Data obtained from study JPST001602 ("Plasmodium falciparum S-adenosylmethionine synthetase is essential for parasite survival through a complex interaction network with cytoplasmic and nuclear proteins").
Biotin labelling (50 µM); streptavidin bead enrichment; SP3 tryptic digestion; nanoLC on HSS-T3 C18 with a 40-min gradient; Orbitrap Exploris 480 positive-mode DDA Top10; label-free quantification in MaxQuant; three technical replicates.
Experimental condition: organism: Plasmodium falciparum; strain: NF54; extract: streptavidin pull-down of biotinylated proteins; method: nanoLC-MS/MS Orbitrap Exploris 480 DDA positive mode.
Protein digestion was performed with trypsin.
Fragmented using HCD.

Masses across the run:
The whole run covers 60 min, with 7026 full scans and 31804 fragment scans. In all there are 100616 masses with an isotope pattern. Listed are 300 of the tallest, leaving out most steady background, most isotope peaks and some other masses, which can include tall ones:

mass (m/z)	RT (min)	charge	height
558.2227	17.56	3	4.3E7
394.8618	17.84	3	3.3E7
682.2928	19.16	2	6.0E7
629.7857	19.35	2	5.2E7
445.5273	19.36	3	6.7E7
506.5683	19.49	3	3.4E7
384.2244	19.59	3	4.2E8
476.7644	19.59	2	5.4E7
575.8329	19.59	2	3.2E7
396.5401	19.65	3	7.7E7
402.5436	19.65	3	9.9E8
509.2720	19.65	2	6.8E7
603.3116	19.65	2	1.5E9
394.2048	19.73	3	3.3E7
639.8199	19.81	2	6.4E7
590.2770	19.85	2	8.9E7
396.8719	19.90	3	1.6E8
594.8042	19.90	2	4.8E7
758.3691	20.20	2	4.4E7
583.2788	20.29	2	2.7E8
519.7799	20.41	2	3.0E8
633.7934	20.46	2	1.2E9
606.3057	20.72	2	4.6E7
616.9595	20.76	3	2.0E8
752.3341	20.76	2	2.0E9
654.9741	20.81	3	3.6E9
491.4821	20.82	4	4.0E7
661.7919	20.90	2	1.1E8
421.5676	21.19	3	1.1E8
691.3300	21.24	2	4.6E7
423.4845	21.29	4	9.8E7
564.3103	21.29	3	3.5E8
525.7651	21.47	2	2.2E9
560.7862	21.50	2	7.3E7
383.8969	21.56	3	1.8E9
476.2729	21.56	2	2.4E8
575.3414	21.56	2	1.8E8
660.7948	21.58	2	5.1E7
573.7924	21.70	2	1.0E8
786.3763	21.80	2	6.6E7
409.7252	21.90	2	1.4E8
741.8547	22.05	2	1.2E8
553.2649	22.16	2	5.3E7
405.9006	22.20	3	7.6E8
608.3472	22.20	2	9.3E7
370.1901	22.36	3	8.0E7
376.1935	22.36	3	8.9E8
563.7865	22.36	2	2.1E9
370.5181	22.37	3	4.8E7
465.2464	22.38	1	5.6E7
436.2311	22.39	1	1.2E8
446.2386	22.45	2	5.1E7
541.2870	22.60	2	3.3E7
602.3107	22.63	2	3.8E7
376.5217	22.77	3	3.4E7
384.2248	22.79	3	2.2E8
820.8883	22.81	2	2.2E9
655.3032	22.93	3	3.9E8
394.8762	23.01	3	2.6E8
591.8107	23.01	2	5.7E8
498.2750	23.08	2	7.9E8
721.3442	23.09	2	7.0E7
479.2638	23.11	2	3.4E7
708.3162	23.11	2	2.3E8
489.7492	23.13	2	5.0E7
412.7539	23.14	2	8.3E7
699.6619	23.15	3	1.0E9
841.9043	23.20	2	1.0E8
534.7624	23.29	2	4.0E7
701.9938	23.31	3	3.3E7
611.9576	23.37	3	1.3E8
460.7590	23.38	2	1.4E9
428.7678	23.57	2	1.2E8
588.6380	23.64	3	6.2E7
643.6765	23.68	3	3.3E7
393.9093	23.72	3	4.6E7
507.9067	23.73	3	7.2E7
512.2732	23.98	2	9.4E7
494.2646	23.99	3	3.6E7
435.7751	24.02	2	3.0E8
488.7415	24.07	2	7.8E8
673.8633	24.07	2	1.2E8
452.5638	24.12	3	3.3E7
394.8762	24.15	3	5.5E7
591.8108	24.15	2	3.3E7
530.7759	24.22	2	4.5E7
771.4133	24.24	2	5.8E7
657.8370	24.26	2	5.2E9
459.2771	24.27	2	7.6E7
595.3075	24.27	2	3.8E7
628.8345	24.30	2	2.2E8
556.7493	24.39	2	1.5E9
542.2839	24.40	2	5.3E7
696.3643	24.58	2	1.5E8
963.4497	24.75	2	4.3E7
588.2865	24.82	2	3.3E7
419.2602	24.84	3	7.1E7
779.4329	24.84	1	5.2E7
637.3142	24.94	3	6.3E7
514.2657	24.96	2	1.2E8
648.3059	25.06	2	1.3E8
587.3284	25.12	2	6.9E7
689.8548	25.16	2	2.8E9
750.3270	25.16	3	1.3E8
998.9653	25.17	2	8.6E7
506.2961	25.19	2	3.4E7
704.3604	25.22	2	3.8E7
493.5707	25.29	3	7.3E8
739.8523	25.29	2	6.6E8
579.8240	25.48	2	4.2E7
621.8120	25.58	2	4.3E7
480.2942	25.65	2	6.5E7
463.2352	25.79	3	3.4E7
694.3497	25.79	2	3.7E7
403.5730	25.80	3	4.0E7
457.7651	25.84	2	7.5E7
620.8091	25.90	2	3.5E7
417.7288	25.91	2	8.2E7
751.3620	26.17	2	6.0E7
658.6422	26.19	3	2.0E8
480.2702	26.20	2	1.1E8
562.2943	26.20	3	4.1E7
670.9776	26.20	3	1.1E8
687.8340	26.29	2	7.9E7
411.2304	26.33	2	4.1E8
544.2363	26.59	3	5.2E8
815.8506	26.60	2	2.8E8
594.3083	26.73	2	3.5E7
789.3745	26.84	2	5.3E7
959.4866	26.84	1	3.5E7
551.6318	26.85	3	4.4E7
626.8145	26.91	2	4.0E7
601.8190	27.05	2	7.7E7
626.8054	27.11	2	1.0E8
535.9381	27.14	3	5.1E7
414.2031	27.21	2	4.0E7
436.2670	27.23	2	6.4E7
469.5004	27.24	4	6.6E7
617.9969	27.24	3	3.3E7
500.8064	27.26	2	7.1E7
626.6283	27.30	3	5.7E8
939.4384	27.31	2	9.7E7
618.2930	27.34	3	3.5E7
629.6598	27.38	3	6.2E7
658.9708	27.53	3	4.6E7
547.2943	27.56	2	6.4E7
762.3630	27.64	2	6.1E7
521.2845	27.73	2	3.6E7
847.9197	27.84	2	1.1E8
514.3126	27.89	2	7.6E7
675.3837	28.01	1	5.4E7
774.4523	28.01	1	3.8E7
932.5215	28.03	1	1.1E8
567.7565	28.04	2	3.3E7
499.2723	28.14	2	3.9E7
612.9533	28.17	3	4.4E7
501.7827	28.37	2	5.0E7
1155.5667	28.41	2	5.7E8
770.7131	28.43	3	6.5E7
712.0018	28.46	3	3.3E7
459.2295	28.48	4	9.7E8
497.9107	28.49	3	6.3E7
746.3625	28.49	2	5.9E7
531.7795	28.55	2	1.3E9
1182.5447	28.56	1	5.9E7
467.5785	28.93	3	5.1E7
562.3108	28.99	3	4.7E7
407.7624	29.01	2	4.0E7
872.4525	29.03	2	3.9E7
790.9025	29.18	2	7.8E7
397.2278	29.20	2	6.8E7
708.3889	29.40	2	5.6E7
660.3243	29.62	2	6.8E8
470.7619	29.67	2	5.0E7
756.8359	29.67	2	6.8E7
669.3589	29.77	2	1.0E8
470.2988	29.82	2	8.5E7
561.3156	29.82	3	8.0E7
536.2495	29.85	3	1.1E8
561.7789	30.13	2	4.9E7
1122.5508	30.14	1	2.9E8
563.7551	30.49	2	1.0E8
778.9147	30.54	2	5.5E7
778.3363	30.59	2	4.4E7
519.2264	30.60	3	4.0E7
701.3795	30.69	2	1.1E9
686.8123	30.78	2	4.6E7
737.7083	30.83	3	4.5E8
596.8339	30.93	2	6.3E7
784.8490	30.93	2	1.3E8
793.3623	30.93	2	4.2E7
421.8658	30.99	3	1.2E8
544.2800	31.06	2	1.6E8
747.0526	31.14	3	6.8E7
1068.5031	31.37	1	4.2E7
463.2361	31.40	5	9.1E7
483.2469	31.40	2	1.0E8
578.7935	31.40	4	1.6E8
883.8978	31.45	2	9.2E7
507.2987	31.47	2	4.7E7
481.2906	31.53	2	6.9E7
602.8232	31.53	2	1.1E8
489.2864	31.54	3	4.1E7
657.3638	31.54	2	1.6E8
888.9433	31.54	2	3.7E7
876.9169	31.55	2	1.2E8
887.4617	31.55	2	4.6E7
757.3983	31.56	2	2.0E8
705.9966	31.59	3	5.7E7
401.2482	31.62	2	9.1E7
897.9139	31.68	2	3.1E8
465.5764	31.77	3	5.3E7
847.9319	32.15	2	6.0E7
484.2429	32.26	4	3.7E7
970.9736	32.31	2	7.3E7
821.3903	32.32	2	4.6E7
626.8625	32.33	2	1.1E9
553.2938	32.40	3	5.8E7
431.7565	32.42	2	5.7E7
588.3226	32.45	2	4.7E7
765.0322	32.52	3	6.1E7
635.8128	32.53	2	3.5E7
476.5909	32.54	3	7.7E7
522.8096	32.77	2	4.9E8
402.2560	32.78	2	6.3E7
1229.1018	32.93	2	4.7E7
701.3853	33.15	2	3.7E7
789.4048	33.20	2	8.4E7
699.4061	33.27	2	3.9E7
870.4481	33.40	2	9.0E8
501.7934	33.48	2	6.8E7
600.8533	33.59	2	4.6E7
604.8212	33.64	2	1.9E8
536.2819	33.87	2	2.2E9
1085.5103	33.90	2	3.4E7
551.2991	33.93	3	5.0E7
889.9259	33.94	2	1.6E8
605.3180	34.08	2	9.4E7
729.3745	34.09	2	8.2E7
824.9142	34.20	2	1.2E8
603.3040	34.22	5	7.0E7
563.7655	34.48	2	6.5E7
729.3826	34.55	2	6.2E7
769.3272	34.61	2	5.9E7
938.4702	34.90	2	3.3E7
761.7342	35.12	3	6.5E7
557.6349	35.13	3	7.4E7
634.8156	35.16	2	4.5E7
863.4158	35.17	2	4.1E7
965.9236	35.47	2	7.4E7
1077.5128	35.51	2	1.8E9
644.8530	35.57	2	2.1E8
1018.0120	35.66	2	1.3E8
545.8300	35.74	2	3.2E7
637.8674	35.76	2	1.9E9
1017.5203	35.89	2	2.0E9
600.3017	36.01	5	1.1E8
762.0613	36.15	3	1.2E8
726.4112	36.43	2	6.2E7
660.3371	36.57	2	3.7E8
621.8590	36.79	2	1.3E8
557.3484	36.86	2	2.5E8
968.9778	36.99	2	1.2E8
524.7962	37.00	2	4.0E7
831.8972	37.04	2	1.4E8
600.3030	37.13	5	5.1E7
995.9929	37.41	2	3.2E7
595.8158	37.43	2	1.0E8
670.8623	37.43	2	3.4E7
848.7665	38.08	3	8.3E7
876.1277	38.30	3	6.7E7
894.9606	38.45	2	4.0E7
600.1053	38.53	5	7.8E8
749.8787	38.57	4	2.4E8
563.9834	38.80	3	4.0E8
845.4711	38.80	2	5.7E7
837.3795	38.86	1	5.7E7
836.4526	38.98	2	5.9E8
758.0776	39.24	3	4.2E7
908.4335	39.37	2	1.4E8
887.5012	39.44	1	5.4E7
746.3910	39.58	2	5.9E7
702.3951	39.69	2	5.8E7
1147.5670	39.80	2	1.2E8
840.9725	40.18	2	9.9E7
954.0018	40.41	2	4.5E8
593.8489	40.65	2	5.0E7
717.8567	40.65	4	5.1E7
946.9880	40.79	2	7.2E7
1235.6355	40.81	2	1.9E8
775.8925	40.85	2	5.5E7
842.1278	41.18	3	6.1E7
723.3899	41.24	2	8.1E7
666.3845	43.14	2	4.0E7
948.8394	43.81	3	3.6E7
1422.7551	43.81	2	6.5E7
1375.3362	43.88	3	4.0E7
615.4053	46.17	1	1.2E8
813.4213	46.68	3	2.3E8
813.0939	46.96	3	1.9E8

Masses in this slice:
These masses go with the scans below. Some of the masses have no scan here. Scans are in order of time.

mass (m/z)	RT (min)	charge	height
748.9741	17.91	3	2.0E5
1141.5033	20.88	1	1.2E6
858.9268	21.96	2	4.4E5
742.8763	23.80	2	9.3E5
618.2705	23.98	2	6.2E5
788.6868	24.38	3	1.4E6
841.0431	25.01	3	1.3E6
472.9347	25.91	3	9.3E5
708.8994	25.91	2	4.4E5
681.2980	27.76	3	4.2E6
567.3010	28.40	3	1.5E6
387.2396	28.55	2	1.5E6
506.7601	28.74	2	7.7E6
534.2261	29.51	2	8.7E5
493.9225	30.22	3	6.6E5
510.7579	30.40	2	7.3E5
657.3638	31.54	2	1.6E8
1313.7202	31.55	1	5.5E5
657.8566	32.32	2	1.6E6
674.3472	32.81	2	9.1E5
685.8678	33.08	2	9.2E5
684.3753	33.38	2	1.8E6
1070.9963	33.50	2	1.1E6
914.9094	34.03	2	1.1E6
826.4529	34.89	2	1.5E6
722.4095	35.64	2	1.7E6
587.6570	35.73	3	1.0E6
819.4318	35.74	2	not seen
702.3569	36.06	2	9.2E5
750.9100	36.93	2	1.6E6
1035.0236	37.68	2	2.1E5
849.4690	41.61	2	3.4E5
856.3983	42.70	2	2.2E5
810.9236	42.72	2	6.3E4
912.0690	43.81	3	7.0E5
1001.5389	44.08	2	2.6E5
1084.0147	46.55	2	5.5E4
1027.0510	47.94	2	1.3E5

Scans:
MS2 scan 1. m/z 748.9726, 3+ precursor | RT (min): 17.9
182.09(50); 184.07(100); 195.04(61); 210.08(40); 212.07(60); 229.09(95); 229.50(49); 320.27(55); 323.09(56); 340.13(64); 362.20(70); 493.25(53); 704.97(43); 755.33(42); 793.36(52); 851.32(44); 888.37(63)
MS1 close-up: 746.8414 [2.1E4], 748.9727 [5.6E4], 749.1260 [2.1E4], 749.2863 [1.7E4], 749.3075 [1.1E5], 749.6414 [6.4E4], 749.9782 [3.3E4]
Peptide candidates: {"NNQNMNNDEYTNHYMSQK": 0.60, "another sequence or form": 0.40}
What each peak is:
212.07 → b2-NH3
229.09 → b2
340.13 → b3-NH3
362.20 → y3
493.25 → y4
793.36 → y6

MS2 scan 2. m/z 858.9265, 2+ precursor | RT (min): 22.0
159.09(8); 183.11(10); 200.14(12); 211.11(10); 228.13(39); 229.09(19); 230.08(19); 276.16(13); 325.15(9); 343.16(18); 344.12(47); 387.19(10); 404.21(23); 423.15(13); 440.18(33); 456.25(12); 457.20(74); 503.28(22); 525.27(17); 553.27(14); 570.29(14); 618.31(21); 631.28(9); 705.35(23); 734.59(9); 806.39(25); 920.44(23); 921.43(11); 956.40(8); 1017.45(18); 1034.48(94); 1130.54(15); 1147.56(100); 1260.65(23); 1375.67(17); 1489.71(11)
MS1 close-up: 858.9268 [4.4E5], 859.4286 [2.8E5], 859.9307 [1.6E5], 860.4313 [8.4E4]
Peptide candidates: {"INNDIINNTSDVQEK": 0.99}
What each peak is:
200.14 → a2
211.11 → b2-NH3
228.13 → b2
229.09 → internal NN
230.08 → internal ND
276.16 → y2
325.15 → b3-NH3
343.16 → internal NDI
344.12 → internal NND
387.19 → y3-NH3
404.21 → y3
440.18 → b4-NH3
456.25 → internal NDII
457.20 → b4
503.28 → y4
553.27 → b5-NH3
570.29 → b5
618.31 → y5
705.35 → y6
806.39 → y7
920.44 → y8
1017.45 → y9-NH3
1034.48 → y9
1130.54 → y10-NH3
1147.56 → y10
1260.65 → y11
1375.67 → y12
1489.71 → y13

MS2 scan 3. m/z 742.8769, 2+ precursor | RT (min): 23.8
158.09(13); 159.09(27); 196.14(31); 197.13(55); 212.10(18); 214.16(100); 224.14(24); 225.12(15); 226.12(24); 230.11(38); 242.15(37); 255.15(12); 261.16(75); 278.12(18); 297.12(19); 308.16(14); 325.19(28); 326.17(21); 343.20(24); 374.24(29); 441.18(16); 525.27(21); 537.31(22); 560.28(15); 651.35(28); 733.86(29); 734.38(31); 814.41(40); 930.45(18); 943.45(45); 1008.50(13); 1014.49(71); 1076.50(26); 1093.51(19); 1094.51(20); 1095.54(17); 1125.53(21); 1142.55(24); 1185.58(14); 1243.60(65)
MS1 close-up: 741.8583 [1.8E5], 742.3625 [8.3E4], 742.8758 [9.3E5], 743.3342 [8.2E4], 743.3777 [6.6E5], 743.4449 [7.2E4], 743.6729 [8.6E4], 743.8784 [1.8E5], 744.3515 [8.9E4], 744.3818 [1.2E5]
Peptide candidates: {"QLTQAEYNYLNK": 0.99}
What each peak is:
212.10 → internal TQ-H2O
214.16 → a2
224.14 → b2-H2O
225.12 → b2-NH3
230.11 → internal TQ
242.15 → b2
261.16 → y2
278.12 → internal YN
325.19 → b3-H2O
326.17 → b3-NH3
343.20 → b3
374.24 → y3
441.18 → internal YNY
525.27 → b5-NH3
537.31 → y4
651.35 → y5
733.86 → p-H2O²⁺
814.41 → y6
943.45 → y7
1014.49 → y8
1125.53 → y9-NH3
1142.55 → y9
1243.60 → y10

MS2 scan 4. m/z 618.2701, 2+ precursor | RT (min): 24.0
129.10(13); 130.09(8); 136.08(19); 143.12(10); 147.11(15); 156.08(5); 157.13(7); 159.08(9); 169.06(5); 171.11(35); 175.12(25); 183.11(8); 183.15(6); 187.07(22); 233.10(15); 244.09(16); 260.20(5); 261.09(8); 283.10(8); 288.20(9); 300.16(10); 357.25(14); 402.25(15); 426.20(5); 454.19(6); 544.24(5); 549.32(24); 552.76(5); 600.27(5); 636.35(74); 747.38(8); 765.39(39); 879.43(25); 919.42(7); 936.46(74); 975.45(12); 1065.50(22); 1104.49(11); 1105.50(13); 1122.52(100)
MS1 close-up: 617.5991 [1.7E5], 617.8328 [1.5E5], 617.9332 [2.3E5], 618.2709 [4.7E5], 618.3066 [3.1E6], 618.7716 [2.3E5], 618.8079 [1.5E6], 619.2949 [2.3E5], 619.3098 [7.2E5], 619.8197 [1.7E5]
Peptide candidates: {"MEEDQMDPLK": 0.90}
What each peak is:
129.10 → y1-H2O
130.09 → y1-NH3
147.11 → y1
233.10 → a2
260.20 → y2
261.09 → b2
357.25 → y3
544.24 → y9-NH3²⁺
552.76 → y9²⁺
975.45 → y8
1104.49 → y9
1105.50 → y9 13C
Another precursor seems to contribute: IGEGNESFNIR/2 at m/z 618.31, with b2 171.11, y1 175.12, y2 288.20, b3 300.16, y3 402.25, y4 549.32, y5 636.35, y6 765.39, y7 879.43, y8 936.46, y9 1065.50, y10 1122.52

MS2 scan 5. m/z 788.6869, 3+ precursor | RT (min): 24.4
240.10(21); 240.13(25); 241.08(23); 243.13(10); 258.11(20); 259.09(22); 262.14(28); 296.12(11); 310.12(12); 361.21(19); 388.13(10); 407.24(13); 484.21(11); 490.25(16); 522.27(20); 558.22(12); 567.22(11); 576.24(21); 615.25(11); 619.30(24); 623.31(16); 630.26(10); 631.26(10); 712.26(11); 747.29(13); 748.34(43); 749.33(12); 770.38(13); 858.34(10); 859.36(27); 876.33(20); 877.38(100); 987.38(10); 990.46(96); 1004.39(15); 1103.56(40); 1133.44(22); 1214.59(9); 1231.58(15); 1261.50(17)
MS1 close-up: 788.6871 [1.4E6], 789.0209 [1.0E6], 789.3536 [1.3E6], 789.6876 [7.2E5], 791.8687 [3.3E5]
Peptide candidates: {"EKEDMNEQEQLLEEEEVDK": 0.99}
What each peak is:
240.13 → b2-H2O
241.08 → internal EE-H2O
243.13 → internal LE
259.09 → internal EE
262.14 → y2
361.21 → y3
388.13 → internal EEE
484.21 → b4-H2O
490.25 → y4
558.22 → b9-H2O²⁺
567.22 → b9²⁺
615.25 → b5-H2O
619.30 → y5
631.26 → b10²⁺
747.29 → b6
748.34 → y6
858.34 → b7-H2O
859.36 → y7-H2O
876.33 → b7
877.38 → y7
987.38 → b8-NH3
990.46 → y8
1004.39 → b8
1103.56 → y9
1133.44 → b9
1214.59 → y10-NH3
1231.58 → y10
1261.50 → b10

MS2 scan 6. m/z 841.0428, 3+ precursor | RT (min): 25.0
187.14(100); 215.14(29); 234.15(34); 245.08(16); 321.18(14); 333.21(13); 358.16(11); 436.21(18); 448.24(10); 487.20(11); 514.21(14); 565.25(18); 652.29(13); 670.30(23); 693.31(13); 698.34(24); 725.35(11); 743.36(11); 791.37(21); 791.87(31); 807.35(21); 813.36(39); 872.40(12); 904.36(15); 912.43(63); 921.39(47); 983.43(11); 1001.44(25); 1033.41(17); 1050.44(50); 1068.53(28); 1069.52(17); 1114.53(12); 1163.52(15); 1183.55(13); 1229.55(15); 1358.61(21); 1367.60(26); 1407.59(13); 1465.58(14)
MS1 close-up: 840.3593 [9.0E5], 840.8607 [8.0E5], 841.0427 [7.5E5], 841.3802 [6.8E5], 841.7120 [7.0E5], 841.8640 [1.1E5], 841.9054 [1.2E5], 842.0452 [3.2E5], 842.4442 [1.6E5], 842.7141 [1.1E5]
Peptide candidates: {"EKEDQIEEIDELENNQEDSSK": 0.99}
What each peak is:
234.15 → y2
245.08 → internal ED
321.18 → y3
358.16 → internal EID
436.21 → y4
487.20 → internal EEID
565.25 → y5
693.31 → y6
725.35 → b6-H2O
743.36 → b6
791.87 → b13-H2O²⁺
807.35 → y7
872.40 → b7
904.36 → y8-NH3
921.39 → y8
983.43 → b8-H2O
1001.44 → b8
1033.41 → y9-NH3
1050.44 → y9
1114.53 → b9
1163.52 → y10
1229.55 → b10
1358.61 → b11
1407.59 → y12

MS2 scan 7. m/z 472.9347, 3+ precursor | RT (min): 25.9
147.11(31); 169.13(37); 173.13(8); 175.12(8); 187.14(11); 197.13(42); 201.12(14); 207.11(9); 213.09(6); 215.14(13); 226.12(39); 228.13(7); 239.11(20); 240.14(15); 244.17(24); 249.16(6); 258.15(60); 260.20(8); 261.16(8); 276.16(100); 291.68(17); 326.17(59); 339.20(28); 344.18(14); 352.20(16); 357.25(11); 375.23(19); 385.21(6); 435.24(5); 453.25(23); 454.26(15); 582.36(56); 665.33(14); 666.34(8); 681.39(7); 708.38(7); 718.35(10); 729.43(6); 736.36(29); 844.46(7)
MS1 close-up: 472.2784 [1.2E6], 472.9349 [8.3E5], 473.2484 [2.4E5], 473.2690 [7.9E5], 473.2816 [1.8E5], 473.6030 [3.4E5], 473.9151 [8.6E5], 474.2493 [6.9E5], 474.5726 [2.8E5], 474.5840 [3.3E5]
Peptide candidates: {"THITPDAVPQLPK": 0.99}
What each peak is:
147.11 → y1
239.11 → b2
244.17 → y2
291.68 → y5²⁺
339.20 → internal PQL
352.20 → b3
357.25 → y3
435.24 → b4-H2O
453.25 → b4
582.36 → y5
665.33 → b6
718.35 → b7-H2O
736.36 → b7

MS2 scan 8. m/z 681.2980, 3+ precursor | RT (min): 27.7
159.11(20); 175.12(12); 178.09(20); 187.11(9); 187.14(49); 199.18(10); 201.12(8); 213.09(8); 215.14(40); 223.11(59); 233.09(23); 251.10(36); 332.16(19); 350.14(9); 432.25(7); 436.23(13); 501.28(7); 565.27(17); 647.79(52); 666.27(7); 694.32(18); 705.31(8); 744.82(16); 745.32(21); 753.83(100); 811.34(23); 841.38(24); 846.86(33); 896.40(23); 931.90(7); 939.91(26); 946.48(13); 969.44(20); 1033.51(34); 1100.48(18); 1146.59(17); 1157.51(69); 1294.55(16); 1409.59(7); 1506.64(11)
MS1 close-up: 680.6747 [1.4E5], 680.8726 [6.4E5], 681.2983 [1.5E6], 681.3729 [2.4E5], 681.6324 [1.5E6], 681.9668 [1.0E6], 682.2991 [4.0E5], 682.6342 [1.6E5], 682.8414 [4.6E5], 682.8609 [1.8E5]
Peptide candidates: {"YSVADPDHGMQFEEFNR": 0.99}
What each peak is:
175.12 → y1
213.09 → internal DP
223.11 → a2
233.09 → b2-H2O
251.10 → b2
332.16 → b3-H2O
436.23 → y3
565.27 → y4
647.79 → y10²⁺
666.27 → b12-NH3²⁺
694.32 → y5
705.31 → y11²⁺
744.82 → y12-H2O²⁺
745.32 → y12-NH3²⁺
753.83 → y12²⁺
811.34 → y13²⁺
841.38 → y6
846.86 → y14²⁺
896.40 → y15²⁺
939.91 → y16²⁺
969.44 → y7
1100.48 → y8
1157.51 → y9
1294.55 → y10
1409.59 → y11
1506.64 → y12

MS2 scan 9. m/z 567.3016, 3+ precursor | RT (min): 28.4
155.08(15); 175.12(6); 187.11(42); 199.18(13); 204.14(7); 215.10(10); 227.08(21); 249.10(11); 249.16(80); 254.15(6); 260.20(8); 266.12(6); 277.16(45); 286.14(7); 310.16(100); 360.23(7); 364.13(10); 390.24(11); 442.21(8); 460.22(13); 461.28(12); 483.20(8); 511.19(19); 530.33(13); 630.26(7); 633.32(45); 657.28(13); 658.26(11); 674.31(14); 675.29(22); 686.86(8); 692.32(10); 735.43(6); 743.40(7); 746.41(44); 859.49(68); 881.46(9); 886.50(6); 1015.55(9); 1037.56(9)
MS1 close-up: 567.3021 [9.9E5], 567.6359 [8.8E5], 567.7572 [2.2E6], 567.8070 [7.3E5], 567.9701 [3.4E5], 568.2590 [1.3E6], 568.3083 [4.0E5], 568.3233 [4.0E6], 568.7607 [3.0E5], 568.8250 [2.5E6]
Peptide candidates: {"DVINDKEENIEILR": 0.90}
What each peak is:
175.12 → y1
187.11 → a2
215.10 → b2
530.33 → y4
686.86 → y11²⁺
743.40 → y12²⁺
886.50 → y7
1015.55 → y8

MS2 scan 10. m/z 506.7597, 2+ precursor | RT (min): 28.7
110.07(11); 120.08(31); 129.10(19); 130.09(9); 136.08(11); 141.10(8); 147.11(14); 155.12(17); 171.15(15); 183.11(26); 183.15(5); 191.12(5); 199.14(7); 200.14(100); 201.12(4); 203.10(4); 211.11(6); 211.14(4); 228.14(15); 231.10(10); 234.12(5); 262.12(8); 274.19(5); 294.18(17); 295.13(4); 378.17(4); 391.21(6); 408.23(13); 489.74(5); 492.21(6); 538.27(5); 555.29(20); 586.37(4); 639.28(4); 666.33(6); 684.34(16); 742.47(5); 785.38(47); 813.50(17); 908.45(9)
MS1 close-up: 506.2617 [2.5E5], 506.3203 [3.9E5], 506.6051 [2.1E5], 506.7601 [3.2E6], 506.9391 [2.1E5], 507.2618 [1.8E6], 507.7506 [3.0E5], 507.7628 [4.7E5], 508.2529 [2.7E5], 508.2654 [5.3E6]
Peptide candidates: {"NLTEFNFK": 0.99}
What each peak is:
120.08 → Imm-F
129.10 → y1-H2O
130.09 → y1-NH3
147.11 → y1
200.14 → a2
203.10 → internal TE-CO
211.11 → b2-NH3
228.14 → b2
231.10 → internal TE
234.12 → internal FN-CO
262.12 → internal FN
294.18 → y2
378.17 → internal TEF
408.23 → y3
492.21 → internal TEFN
538.27 → y4-NH3
555.29 → y4
666.33 → y5-H2O
684.34 → y5
785.38 → y6

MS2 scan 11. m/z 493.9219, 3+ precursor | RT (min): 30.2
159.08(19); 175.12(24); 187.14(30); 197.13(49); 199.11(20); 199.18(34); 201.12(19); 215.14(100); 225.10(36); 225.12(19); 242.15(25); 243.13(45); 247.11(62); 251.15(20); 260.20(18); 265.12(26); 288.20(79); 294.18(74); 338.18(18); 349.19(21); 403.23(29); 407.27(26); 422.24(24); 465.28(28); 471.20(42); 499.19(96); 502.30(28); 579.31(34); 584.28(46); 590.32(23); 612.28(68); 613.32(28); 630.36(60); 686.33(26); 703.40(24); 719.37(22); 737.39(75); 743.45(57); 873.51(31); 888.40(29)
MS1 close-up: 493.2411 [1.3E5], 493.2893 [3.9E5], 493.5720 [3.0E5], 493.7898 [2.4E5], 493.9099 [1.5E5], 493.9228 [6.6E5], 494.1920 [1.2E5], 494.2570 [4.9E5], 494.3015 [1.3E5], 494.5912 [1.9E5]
Peptide candidates: {"EYSHIIGTGDLFK": 0.90}
What each peak is:
265.12 → a2
294.18 → y2
407.27 → y3
499.19 → b4-H2O
579.31 → y5
612.28 → b5-H2O
719.37 → y7-H2O
737.39 → y7

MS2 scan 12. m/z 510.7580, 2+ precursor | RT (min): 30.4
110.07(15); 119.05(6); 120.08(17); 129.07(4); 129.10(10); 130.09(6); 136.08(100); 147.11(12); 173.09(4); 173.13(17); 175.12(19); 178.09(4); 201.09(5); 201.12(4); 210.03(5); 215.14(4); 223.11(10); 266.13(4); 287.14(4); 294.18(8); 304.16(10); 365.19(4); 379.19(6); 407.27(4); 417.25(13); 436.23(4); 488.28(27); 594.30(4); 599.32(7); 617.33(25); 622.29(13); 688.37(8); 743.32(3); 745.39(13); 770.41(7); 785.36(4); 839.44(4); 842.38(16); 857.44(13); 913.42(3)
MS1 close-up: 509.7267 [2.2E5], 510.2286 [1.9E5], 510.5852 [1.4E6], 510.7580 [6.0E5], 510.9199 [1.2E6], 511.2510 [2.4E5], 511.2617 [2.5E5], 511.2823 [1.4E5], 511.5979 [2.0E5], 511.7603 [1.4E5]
Peptide candidates: {"YSDTFIFK": 0.99}
What each peak is:
120.08 → Imm-F
129.10 → y1-H2O
130.09 → y1-NH3
136.08 → Imm-Y
147.11 → y1
223.11 → a2
294.18 → y2
407.27 → y3
770.41 → y6
839.44 → y7-H2O
857.44 → y7

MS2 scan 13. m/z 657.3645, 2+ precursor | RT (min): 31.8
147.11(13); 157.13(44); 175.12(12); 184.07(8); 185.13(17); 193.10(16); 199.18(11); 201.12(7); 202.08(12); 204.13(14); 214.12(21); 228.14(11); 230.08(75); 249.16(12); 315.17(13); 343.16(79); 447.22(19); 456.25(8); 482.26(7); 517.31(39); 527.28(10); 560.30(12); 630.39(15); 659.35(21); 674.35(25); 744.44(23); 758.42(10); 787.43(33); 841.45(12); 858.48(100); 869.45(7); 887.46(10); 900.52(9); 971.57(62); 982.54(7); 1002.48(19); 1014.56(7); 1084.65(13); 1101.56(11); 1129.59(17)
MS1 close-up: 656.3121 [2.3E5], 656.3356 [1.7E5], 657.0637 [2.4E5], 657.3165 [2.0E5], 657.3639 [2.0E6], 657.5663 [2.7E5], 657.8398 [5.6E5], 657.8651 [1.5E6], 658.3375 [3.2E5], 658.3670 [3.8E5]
Peptide candidates: {"NDLINNLGTIAR": 0.99}
What each peak is:
157.13 → internal IA-CO
175.12 → y1
185.13 → internal IA
202.08 → a2
228.14 → internal IN
230.08 → b2
315.17 → a3
343.16 → b3
456.25 → b4
517.31 → y5
630.39 → y6
744.44 → y7
841.45 → y8-NH3
858.48 → y8
971.57 → y9
1084.65 → y10

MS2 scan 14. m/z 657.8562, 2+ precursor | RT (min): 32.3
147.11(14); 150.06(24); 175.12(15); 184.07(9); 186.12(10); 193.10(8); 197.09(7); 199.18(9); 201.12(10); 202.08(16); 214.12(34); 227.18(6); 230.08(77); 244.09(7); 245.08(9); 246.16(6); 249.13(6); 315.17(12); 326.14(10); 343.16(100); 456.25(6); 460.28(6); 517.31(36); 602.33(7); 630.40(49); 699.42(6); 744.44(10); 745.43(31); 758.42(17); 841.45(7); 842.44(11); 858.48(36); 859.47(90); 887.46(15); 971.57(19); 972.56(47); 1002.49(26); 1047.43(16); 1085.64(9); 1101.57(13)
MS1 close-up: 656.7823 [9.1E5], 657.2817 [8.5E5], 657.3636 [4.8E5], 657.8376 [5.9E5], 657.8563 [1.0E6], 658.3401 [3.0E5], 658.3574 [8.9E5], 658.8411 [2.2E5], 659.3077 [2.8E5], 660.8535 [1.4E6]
Compared with scan 13, the neutral mass is about 0.98 Da heavier. The peaks in common include scan 13's b2, b3, b4, y1, y5 and y6. Shifted by that mass: that scan's y7 to 745.43, y8 to 859.47, y9 to 972.56, y10 to 1085.64.
Peptide candidates: {"NDLINN[Deamidated]LGTIAR": 0.90, "NDLIN[Deamidated]NLGTIAR": 0.10}
What each peak is, taking the likeliest candidate:
175.12 → y1
199.18 → internal LI-CO
202.08 → a2
227.18 → internal LI
230.08 → b2
246.16 → y2
315.17 → a3
326.14 → b3-NH3
343.16 → b3
456.25 → b4
460.28 → y4
517.31 → y5
630.40 → y6
745.43 → y7
841.45 → y8-H2O
842.44 → y8-NH3
859.47 → y8
972.56 → y9
1085.64 → y10

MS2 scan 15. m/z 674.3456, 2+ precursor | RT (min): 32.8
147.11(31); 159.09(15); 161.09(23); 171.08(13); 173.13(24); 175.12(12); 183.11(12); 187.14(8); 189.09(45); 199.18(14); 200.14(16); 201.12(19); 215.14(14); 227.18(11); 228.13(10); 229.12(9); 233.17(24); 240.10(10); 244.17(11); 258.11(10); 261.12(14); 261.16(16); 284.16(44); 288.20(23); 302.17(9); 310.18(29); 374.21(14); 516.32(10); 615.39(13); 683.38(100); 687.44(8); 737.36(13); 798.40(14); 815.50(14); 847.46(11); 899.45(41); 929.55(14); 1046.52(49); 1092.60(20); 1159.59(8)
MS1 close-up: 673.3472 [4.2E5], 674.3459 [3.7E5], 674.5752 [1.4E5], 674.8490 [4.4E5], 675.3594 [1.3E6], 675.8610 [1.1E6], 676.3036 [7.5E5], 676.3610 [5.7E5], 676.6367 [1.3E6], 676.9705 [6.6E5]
Peptide candidates: {"TSIFTDPYIYK": 0.99}
What each peak is:
147.11 → y1
161.09 → a2
171.08 → b2-H2O
173.13 → internal SI-CO
183.11 → internal SI-H2O
189.09 → b2
201.12 → internal SI
233.17 → internal IF-CO
261.12 → internal PY
261.16 → internal IF
284.16 → b3-H2O
302.17 → b3
310.18 → y2
374.21 → internal PYI
683.38 → y5
798.40 → y6
899.45 → y7
1046.52 → y8

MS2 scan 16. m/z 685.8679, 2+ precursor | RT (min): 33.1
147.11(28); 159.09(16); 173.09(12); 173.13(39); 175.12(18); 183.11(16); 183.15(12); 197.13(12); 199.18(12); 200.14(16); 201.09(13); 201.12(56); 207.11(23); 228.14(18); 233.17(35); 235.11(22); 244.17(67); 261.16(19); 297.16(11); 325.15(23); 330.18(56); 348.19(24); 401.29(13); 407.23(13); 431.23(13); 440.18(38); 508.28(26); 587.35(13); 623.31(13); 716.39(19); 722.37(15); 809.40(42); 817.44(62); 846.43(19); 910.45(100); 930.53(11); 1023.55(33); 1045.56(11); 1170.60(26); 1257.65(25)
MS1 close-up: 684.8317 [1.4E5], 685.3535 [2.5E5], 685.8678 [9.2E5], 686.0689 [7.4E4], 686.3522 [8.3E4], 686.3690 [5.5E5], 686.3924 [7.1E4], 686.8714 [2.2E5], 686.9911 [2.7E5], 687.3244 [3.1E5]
Peptide candidates: {"ISFLTSVDTYPK": 0.99}
What each peak is:
147.11 → y1
173.13 → a2
183.11 → b2-H2O
201.12 → b2
207.11 → internal SF-CO
233.17 → internal FL-CO
235.11 → internal SF
244.17 → y2
261.16 → internal FL
330.18 → b3-H2O
348.19 → b3
407.23 → y3
508.28 → y4
623.31 → y5
722.37 → y6
809.40 → y7
910.45 → y8
1023.55 → y9
1170.60 → y10
1257.65 → y11

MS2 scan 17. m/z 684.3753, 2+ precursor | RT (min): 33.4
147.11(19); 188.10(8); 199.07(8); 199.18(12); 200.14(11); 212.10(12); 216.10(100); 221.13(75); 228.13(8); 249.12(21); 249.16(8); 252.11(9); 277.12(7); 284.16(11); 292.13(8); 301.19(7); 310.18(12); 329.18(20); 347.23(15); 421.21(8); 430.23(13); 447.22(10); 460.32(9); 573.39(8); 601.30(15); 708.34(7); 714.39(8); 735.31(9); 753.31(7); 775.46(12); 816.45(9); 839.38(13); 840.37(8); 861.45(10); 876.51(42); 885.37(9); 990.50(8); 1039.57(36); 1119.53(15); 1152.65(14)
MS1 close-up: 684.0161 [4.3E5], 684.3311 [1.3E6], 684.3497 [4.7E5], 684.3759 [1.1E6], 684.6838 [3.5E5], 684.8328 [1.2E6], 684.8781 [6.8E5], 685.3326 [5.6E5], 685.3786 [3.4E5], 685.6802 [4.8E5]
Peptide candidates: {"TNLYTSDILSIK": 0.99}
What each peak is:
147.11 → y1
188.10 → a2
199.07 → b2-NH3
200.14 → internal NL-CO
216.10 → b2
228.13 → internal NL
301.19 → a3
329.18 → b3
347.23 → y3
460.32 → y4
573.39 → y5
775.46 → y7
876.51 → y8
1039.57 → y9
1152.65 → y10

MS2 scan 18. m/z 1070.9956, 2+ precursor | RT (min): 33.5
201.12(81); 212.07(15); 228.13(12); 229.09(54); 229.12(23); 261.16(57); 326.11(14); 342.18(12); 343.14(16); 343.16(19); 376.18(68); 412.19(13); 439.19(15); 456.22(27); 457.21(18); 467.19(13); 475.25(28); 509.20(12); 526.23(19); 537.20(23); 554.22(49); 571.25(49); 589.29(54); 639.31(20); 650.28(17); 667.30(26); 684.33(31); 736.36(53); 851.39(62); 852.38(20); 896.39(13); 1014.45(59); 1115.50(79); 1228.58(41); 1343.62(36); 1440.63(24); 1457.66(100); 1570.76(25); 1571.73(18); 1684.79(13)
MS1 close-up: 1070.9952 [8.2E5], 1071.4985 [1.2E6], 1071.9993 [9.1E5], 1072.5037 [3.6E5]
Peptide candidates: {"DINNNINDLTYDFNVDNK": 0.99}
What each peak is:
201.12 → a2
228.13 → internal IN
229.09 → internal NN
229.12 → b2
261.16 → y2
342.18 → internal INN
343.14 → internal NNN
343.16 → b3
376.18 → y3
439.19 → b4-H2O
456.22 → internal INNN
457.21 → b4
475.25 → y4
554.22 → b5-NH3
571.25 → b5
589.29 → y5
667.30 → b6-NH3
684.33 → b6
736.36 → y6
851.39 → y7
896.39 → b8-NH3
1014.45 → y8
1115.50 → y9
1228.58 → y10
1343.62 → y11
1440.63 → y12-NH3
1457.66 → y12
1570.76 → y13
1684.79 → y14

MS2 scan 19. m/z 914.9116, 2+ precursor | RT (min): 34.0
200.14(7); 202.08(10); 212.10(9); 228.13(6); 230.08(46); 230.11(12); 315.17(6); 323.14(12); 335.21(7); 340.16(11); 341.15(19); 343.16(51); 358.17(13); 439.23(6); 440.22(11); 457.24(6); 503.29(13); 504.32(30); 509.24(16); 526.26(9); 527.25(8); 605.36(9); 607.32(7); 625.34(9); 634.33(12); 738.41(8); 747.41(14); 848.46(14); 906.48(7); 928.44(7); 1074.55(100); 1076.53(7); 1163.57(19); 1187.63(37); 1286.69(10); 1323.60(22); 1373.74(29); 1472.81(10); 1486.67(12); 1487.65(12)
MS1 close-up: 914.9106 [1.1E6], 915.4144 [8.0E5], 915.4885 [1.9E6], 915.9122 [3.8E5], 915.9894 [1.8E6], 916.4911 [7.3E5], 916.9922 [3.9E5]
Peptide candidates: {"NDLYC[Carbamidomethyl]SDDVLMNLEK": 0.99}
What each peak is:
202.08 → a2
230.08 → b2
315.17 → a3
343.16 → b3
503.29 → y4
634.33 → y5
747.41 → y6
1076.53 → y9
1163.57 → y10
1323.60 → y11
1486.67 → y12

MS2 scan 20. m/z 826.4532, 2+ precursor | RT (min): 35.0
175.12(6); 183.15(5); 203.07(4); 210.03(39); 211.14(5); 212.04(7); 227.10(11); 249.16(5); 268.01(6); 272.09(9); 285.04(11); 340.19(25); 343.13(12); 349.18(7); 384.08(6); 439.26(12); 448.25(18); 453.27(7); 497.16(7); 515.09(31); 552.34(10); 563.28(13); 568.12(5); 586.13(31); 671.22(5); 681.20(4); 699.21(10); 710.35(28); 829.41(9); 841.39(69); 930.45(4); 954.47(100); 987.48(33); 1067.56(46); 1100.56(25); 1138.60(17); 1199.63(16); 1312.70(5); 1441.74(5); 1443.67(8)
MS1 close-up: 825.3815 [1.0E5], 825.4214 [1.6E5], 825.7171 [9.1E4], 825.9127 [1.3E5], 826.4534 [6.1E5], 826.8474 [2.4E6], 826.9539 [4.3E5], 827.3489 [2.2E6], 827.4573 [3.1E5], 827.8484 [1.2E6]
Peptide candidates: {"IPEIVIGTPEEDALR": 0.99}
What each peak is:
175.12 → y1
183.15 → a2
211.14 → b2
340.19 → b3
439.26 → internal PEIV
453.27 → b4
552.34 → b5
829.41 → y7
930.45 → y8
987.48 → y9
1100.56 → y10
1199.63 → y11
1312.70 → y12
1441.74 → y13

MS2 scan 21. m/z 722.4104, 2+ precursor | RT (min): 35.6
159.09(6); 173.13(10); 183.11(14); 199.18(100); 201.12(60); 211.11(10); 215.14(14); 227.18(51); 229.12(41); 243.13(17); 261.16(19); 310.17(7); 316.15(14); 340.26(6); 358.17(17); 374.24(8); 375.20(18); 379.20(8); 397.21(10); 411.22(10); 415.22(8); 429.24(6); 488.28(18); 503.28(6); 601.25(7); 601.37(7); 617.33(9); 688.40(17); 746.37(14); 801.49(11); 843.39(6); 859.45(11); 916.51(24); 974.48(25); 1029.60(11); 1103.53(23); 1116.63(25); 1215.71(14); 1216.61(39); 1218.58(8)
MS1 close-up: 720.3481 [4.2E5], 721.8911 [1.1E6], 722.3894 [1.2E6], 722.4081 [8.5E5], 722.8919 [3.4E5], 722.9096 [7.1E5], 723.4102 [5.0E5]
Peptide candidates: {"EVVSLDLSIINNK": 0.99}
What each peak is:
201.12 → a2
211.11 → b2-H2O
229.12 → b2
261.16 → y2
316.15 → internal SLD
375.20 → y3
397.21 → b4-H2O
415.22 → b4
429.24 → internal SLDL
488.28 → y4
601.37 → y5
688.40 → y6
801.49 → y7
916.51 → y8
1029.60 → y9
1116.63 → y10
1215.71 → y11
Another precursor seems to contribute: LILEDIENEINK/2 at m/z 721.89, with b2 227.18, b3 340.26, y3 374.24, y4 503.28, y5 617.33, y6 746.37, y7 859.45, y8 974.48, y9 1103.53, y10 1216.61

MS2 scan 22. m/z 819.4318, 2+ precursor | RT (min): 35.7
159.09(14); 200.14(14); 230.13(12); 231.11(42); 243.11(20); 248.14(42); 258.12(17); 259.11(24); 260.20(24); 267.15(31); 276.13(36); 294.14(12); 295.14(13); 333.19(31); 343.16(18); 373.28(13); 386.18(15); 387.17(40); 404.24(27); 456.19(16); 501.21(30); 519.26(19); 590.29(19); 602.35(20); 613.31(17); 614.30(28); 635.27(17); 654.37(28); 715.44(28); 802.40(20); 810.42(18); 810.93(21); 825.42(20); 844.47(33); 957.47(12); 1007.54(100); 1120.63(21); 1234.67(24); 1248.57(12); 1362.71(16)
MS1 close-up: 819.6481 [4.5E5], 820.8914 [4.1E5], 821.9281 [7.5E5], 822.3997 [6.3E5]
Peptide candidates: {"QFQNIYEINDIIK": 0.99}
What each peak is:
243.11 → internal QN
248.14 → a2
258.12 → b2-H2O
259.11 → b2-NH3
260.20 → y2
276.13 → b2
343.16 → internal IND
373.28 → y3
386.18 → b3-H2O
387.17 → b3-NH3
501.21 → b4-NH3
519.26 → internal QNIY
602.35 → y5
613.31 → b5-H2O
614.30 → b5-NH3
715.44 → y6
810.42 → p-H2O²⁺
810.93 → p-NH3²⁺
844.47 → y7
1007.54 → y8
1120.63 → y9
1234.67 → y10
1248.57 → b10-NH3
1362.71 → y11

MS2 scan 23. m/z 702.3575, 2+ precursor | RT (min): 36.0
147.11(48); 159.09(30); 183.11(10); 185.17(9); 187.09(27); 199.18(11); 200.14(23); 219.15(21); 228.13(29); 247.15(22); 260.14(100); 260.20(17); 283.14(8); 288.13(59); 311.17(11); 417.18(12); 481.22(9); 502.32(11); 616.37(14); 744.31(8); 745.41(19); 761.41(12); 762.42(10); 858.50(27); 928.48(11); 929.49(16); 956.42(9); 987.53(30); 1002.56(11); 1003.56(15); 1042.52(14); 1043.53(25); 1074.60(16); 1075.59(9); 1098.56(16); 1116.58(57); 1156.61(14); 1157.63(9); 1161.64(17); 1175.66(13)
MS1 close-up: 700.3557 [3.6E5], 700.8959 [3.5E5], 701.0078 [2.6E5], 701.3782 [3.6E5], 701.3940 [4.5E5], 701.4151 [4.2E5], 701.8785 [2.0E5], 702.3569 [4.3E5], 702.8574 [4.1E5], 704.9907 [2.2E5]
Peptide candidates: {"TWEELENEILK": 0.99}
What each peak is:
147.11 → y1
159.09 → Imm-W
260.14 → a2
260.20 → y2
288.13 → b2
417.18 → b3
502.32 → y4
616.37 → y5
745.41 → y6
858.50 → y7
987.53 → y8
1098.56 → y9-H2O
1116.58 → y9

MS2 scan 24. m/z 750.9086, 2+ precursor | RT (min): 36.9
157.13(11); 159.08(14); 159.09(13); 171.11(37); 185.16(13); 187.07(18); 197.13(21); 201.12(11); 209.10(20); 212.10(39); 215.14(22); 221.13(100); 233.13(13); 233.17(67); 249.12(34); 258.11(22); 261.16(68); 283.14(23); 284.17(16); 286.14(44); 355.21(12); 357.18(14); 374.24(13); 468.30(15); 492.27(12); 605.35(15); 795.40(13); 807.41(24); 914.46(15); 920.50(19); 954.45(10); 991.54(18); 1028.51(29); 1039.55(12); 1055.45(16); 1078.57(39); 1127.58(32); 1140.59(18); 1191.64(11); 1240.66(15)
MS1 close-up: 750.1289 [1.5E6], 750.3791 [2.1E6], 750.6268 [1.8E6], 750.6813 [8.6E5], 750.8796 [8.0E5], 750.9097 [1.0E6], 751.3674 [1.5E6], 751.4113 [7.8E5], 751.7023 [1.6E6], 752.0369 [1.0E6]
Peptide candidates: {"FLIVNYNDVLYK": 0.99}
What each peak is:
233.17 → a2
261.16 → b2
374.24 → b3
914.46 → y7
1028.51 → y8
1078.57 → b9
1127.58 → y9
1191.64 → b10
1240.66 → y10
Another precursor seems to contribute: VADALTNAVAHVDDMPNALSALSDLHAHK/4 at m/z 749.88, with b2 171.11, y2 284.17, b3 286.14, y3 355.21, b4 357.18, y5 605.35, y7 807.41, y8 920.50, y9 991.54

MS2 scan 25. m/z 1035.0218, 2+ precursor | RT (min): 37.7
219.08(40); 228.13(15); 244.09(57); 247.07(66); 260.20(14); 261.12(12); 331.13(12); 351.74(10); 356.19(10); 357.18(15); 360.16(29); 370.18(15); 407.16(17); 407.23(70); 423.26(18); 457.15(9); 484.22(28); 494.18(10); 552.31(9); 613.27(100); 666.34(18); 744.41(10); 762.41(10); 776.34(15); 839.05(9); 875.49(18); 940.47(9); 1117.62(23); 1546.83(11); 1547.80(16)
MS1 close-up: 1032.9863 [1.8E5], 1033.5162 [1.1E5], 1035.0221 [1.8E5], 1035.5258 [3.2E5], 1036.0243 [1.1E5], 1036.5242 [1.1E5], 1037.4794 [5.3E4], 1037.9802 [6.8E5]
Peptide candidates: {"DMIYTNDVEIIQNIPYK": 0.90}
What each peak is:
219.08 → a2
247.07 → b2
331.13 → internal TND
356.19 → internal IQN
360.16 → b3
407.23 → y3
762.41 → y6
875.49 → y7
1117.62 → y9
1546.83 → y13

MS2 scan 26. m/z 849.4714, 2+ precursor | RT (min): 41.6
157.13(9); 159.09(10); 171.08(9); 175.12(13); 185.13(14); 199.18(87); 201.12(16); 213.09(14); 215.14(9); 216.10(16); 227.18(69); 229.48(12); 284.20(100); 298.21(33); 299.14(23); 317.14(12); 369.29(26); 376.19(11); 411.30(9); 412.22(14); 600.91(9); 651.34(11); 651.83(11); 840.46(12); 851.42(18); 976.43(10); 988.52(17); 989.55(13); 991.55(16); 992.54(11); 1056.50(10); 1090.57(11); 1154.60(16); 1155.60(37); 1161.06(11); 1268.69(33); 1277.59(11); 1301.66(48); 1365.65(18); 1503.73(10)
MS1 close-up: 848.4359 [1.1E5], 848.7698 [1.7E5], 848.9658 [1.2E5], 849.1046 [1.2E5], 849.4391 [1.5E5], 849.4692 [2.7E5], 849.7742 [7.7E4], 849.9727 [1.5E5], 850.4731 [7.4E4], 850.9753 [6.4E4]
Peptide candidates: none found

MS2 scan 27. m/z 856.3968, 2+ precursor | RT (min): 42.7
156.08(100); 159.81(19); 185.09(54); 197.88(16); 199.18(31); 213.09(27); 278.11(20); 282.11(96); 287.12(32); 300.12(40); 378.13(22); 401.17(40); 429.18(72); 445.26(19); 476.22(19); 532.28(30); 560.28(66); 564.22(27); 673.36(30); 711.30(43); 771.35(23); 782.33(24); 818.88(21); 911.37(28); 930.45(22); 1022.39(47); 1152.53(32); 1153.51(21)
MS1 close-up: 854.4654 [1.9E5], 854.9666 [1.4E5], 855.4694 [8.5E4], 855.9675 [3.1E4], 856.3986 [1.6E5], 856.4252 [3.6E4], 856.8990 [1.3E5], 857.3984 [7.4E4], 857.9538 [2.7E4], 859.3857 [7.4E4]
Peptide candidates: {"DPSFLIQEAFYNMH": 0.99}
What each peak is:
156.08 → y1
185.09 → a2
213.09 → b2
278.11 → internal YN
282.11 → b3-H2O
287.12 → y2
300.12 → b3
401.17 → y3
429.18 → b4-H2O
476.22 → internal QEAF
532.28 → a5
560.28 → b5
564.22 → y4
673.36 → b6
711.30 → y5
782.33 → y6
911.37 → y7
930.45 → b8
1022.39 → y8-NH3
1152.53 → y9

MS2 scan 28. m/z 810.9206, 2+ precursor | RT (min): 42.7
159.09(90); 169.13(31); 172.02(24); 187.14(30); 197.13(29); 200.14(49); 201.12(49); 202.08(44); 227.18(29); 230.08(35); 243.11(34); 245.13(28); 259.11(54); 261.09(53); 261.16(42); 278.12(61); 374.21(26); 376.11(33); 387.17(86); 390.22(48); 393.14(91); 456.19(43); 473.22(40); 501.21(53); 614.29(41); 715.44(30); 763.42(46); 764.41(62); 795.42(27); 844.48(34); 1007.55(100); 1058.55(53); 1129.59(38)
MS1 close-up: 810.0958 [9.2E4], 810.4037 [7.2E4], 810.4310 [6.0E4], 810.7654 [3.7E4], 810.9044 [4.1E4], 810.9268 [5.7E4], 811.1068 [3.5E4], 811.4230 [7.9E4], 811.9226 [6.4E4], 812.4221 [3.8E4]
Relative to scan 22, this peptide measures about 17.02 Da lighter. The peaks in common include scan 22's y6, y7 and y8. Moved by the same mass: that scan's b2 to 259.11.
Peptide candidates: {"[Gln->pyro-Glu]-QFQNIYEINDIIK": 0.99}
What each peak is:
259.11 → b2
387.17 → b3
473.22 → a4
501.21 → b4
614.29 → b5
715.44 → y6
844.48 → y7
1007.55 → y8

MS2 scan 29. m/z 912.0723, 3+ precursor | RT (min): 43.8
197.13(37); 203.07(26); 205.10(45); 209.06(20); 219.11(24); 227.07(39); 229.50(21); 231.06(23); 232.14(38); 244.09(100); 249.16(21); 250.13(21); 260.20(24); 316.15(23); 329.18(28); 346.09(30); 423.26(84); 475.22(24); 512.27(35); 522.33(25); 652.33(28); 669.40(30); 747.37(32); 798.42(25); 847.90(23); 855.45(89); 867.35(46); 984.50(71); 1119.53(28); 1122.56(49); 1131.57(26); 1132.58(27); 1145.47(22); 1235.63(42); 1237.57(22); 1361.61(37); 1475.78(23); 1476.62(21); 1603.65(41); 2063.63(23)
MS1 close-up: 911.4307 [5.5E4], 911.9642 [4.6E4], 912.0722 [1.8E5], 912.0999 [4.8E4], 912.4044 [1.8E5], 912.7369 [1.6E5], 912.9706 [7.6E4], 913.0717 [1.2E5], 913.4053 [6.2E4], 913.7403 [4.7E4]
Peptide candidates: {"DQEDEIHMFLDDDFEGEFVYLK": 0.99}
What each peak is:
203.07 → internal DD-CO
227.07 → b2-NH3
231.06 → internal DD
244.09 → b2
260.20 → y2
346.09 → internal DDD
423.26 → y3
522.33 → y4
669.40 → y5
855.45 → y7
867.35 → b7
984.50 → y8
1131.57 → y9
1132.58 → y9 13C
1145.47 → b9
1361.61 → y11

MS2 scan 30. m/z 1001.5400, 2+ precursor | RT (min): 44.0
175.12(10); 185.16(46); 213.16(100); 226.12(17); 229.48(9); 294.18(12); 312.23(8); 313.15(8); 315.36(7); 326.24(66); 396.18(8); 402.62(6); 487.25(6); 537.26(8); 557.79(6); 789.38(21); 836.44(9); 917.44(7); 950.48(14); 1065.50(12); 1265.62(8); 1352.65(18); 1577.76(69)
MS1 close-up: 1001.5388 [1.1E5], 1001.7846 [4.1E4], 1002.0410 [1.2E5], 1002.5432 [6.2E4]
Peptide candidates: {"LVIVPQSTVDNWLNEFK": 0.99}
What each peak is:
185.16 → a2
213.16 → b2
226.12 → internal PQ
294.18 → y2
312.23 → internal VIV
313.15 → internal PQS
326.24 → b3
537.26 → y4
789.38 → y13²⁺
836.44 → y6
950.48 → y7
1065.50 → y8
1265.62 → y10
1352.65 → y11
1577.76 → y13

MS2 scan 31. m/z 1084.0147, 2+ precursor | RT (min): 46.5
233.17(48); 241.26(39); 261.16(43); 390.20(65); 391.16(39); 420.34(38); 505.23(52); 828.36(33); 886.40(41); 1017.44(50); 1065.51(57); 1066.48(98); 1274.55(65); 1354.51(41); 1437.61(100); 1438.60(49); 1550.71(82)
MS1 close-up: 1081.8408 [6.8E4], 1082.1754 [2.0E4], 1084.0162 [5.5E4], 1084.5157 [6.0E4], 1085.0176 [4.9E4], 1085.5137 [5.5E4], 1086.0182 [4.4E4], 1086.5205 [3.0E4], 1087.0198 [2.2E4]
Peptide candidates: {"LFENILYQEMSFFDQDK": 0.99}
What each peak is:
233.17 → a2
261.16 → b2
390.20 → b3
391.16 → internal FEN
505.23 → y4
886.40 → y7
1017.44 → y8
1274.55 → y10
1437.61 → y11
1550.71 → y12

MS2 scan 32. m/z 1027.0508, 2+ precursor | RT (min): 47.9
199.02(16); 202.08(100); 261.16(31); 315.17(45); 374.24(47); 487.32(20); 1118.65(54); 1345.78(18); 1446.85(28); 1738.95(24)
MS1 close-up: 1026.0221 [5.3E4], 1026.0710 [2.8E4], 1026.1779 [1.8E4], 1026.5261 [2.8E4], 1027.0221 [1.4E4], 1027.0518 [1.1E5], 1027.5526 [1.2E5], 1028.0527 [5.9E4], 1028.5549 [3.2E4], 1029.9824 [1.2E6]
Peptide candidates: {"SNIYETNILEELFILNK": 0.99}
What each peak is:
202.08 → b2
261.16 → y2
315.17 → b3
374.24 → y3
487.32 → y4
1118.65 → y9
1345.78 → y11
1446.85 → y12
1738.95 → y14

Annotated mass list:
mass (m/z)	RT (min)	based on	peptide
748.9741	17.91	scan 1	NNQNMNNDEYTNHYMSQK (uncertain)
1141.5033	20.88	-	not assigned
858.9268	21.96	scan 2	INNDIINNTSDVQEK
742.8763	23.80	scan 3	QLTQAEYNYLNK
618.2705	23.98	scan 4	MEEDQMDPLK
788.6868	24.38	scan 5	EKEDMNEQEQLLEEEEVDK
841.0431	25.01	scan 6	EKEDQIEEIDELENNQEDSSK
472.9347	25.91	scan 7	THITPDAVPQLPK
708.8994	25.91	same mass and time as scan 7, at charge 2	THITPDAVPQLPK
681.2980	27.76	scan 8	YSVADPDHGMQFEEFNR
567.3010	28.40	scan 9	DVINDKEENIEILR
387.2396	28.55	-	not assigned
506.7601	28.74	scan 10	NLTEFNFK
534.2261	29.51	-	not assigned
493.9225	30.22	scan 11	EYSHIIGTGDLFK
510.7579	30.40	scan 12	YSDTFIFK
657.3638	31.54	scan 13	NDLINNLGTIAR
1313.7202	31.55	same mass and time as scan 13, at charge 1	NDLINNLGTIAR
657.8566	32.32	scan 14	NDLINN[Deamidated]LGTIAR (site uncertain)
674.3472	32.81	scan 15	TSIFTDPYIYK
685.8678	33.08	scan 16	ISFLTSVDTYPK
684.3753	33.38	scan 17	TNLYTSDILSIK
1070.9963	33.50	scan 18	DINNNINDLTYDFNVDNK
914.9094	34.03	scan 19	NDLYC[Carbamidomethyl]SDDVLMNLEK
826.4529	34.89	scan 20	IPEIVIGTPEEDALR
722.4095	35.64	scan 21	EVVSLDLSIINNK
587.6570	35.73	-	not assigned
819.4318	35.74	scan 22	QFQNIYEINDIIK
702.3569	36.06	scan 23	TWEELENEILK
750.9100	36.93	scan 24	FLIVNYNDVLYK
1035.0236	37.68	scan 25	DMIYTNDVEIIQNIPYK
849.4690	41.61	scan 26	not assigned
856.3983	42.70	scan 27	DPSFLIQEAFYNMH
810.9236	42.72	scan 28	[Gln->pyro-Glu]-QFQNIYEINDIIK
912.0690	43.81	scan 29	DQEDEIHMFLDDDFEGEFVYLK
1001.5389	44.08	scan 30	LVIVPQSTVDNWLNEFK
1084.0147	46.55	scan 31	LFENILYQEMSFFDQDK
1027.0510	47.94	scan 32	SNIYETNILEELFILNK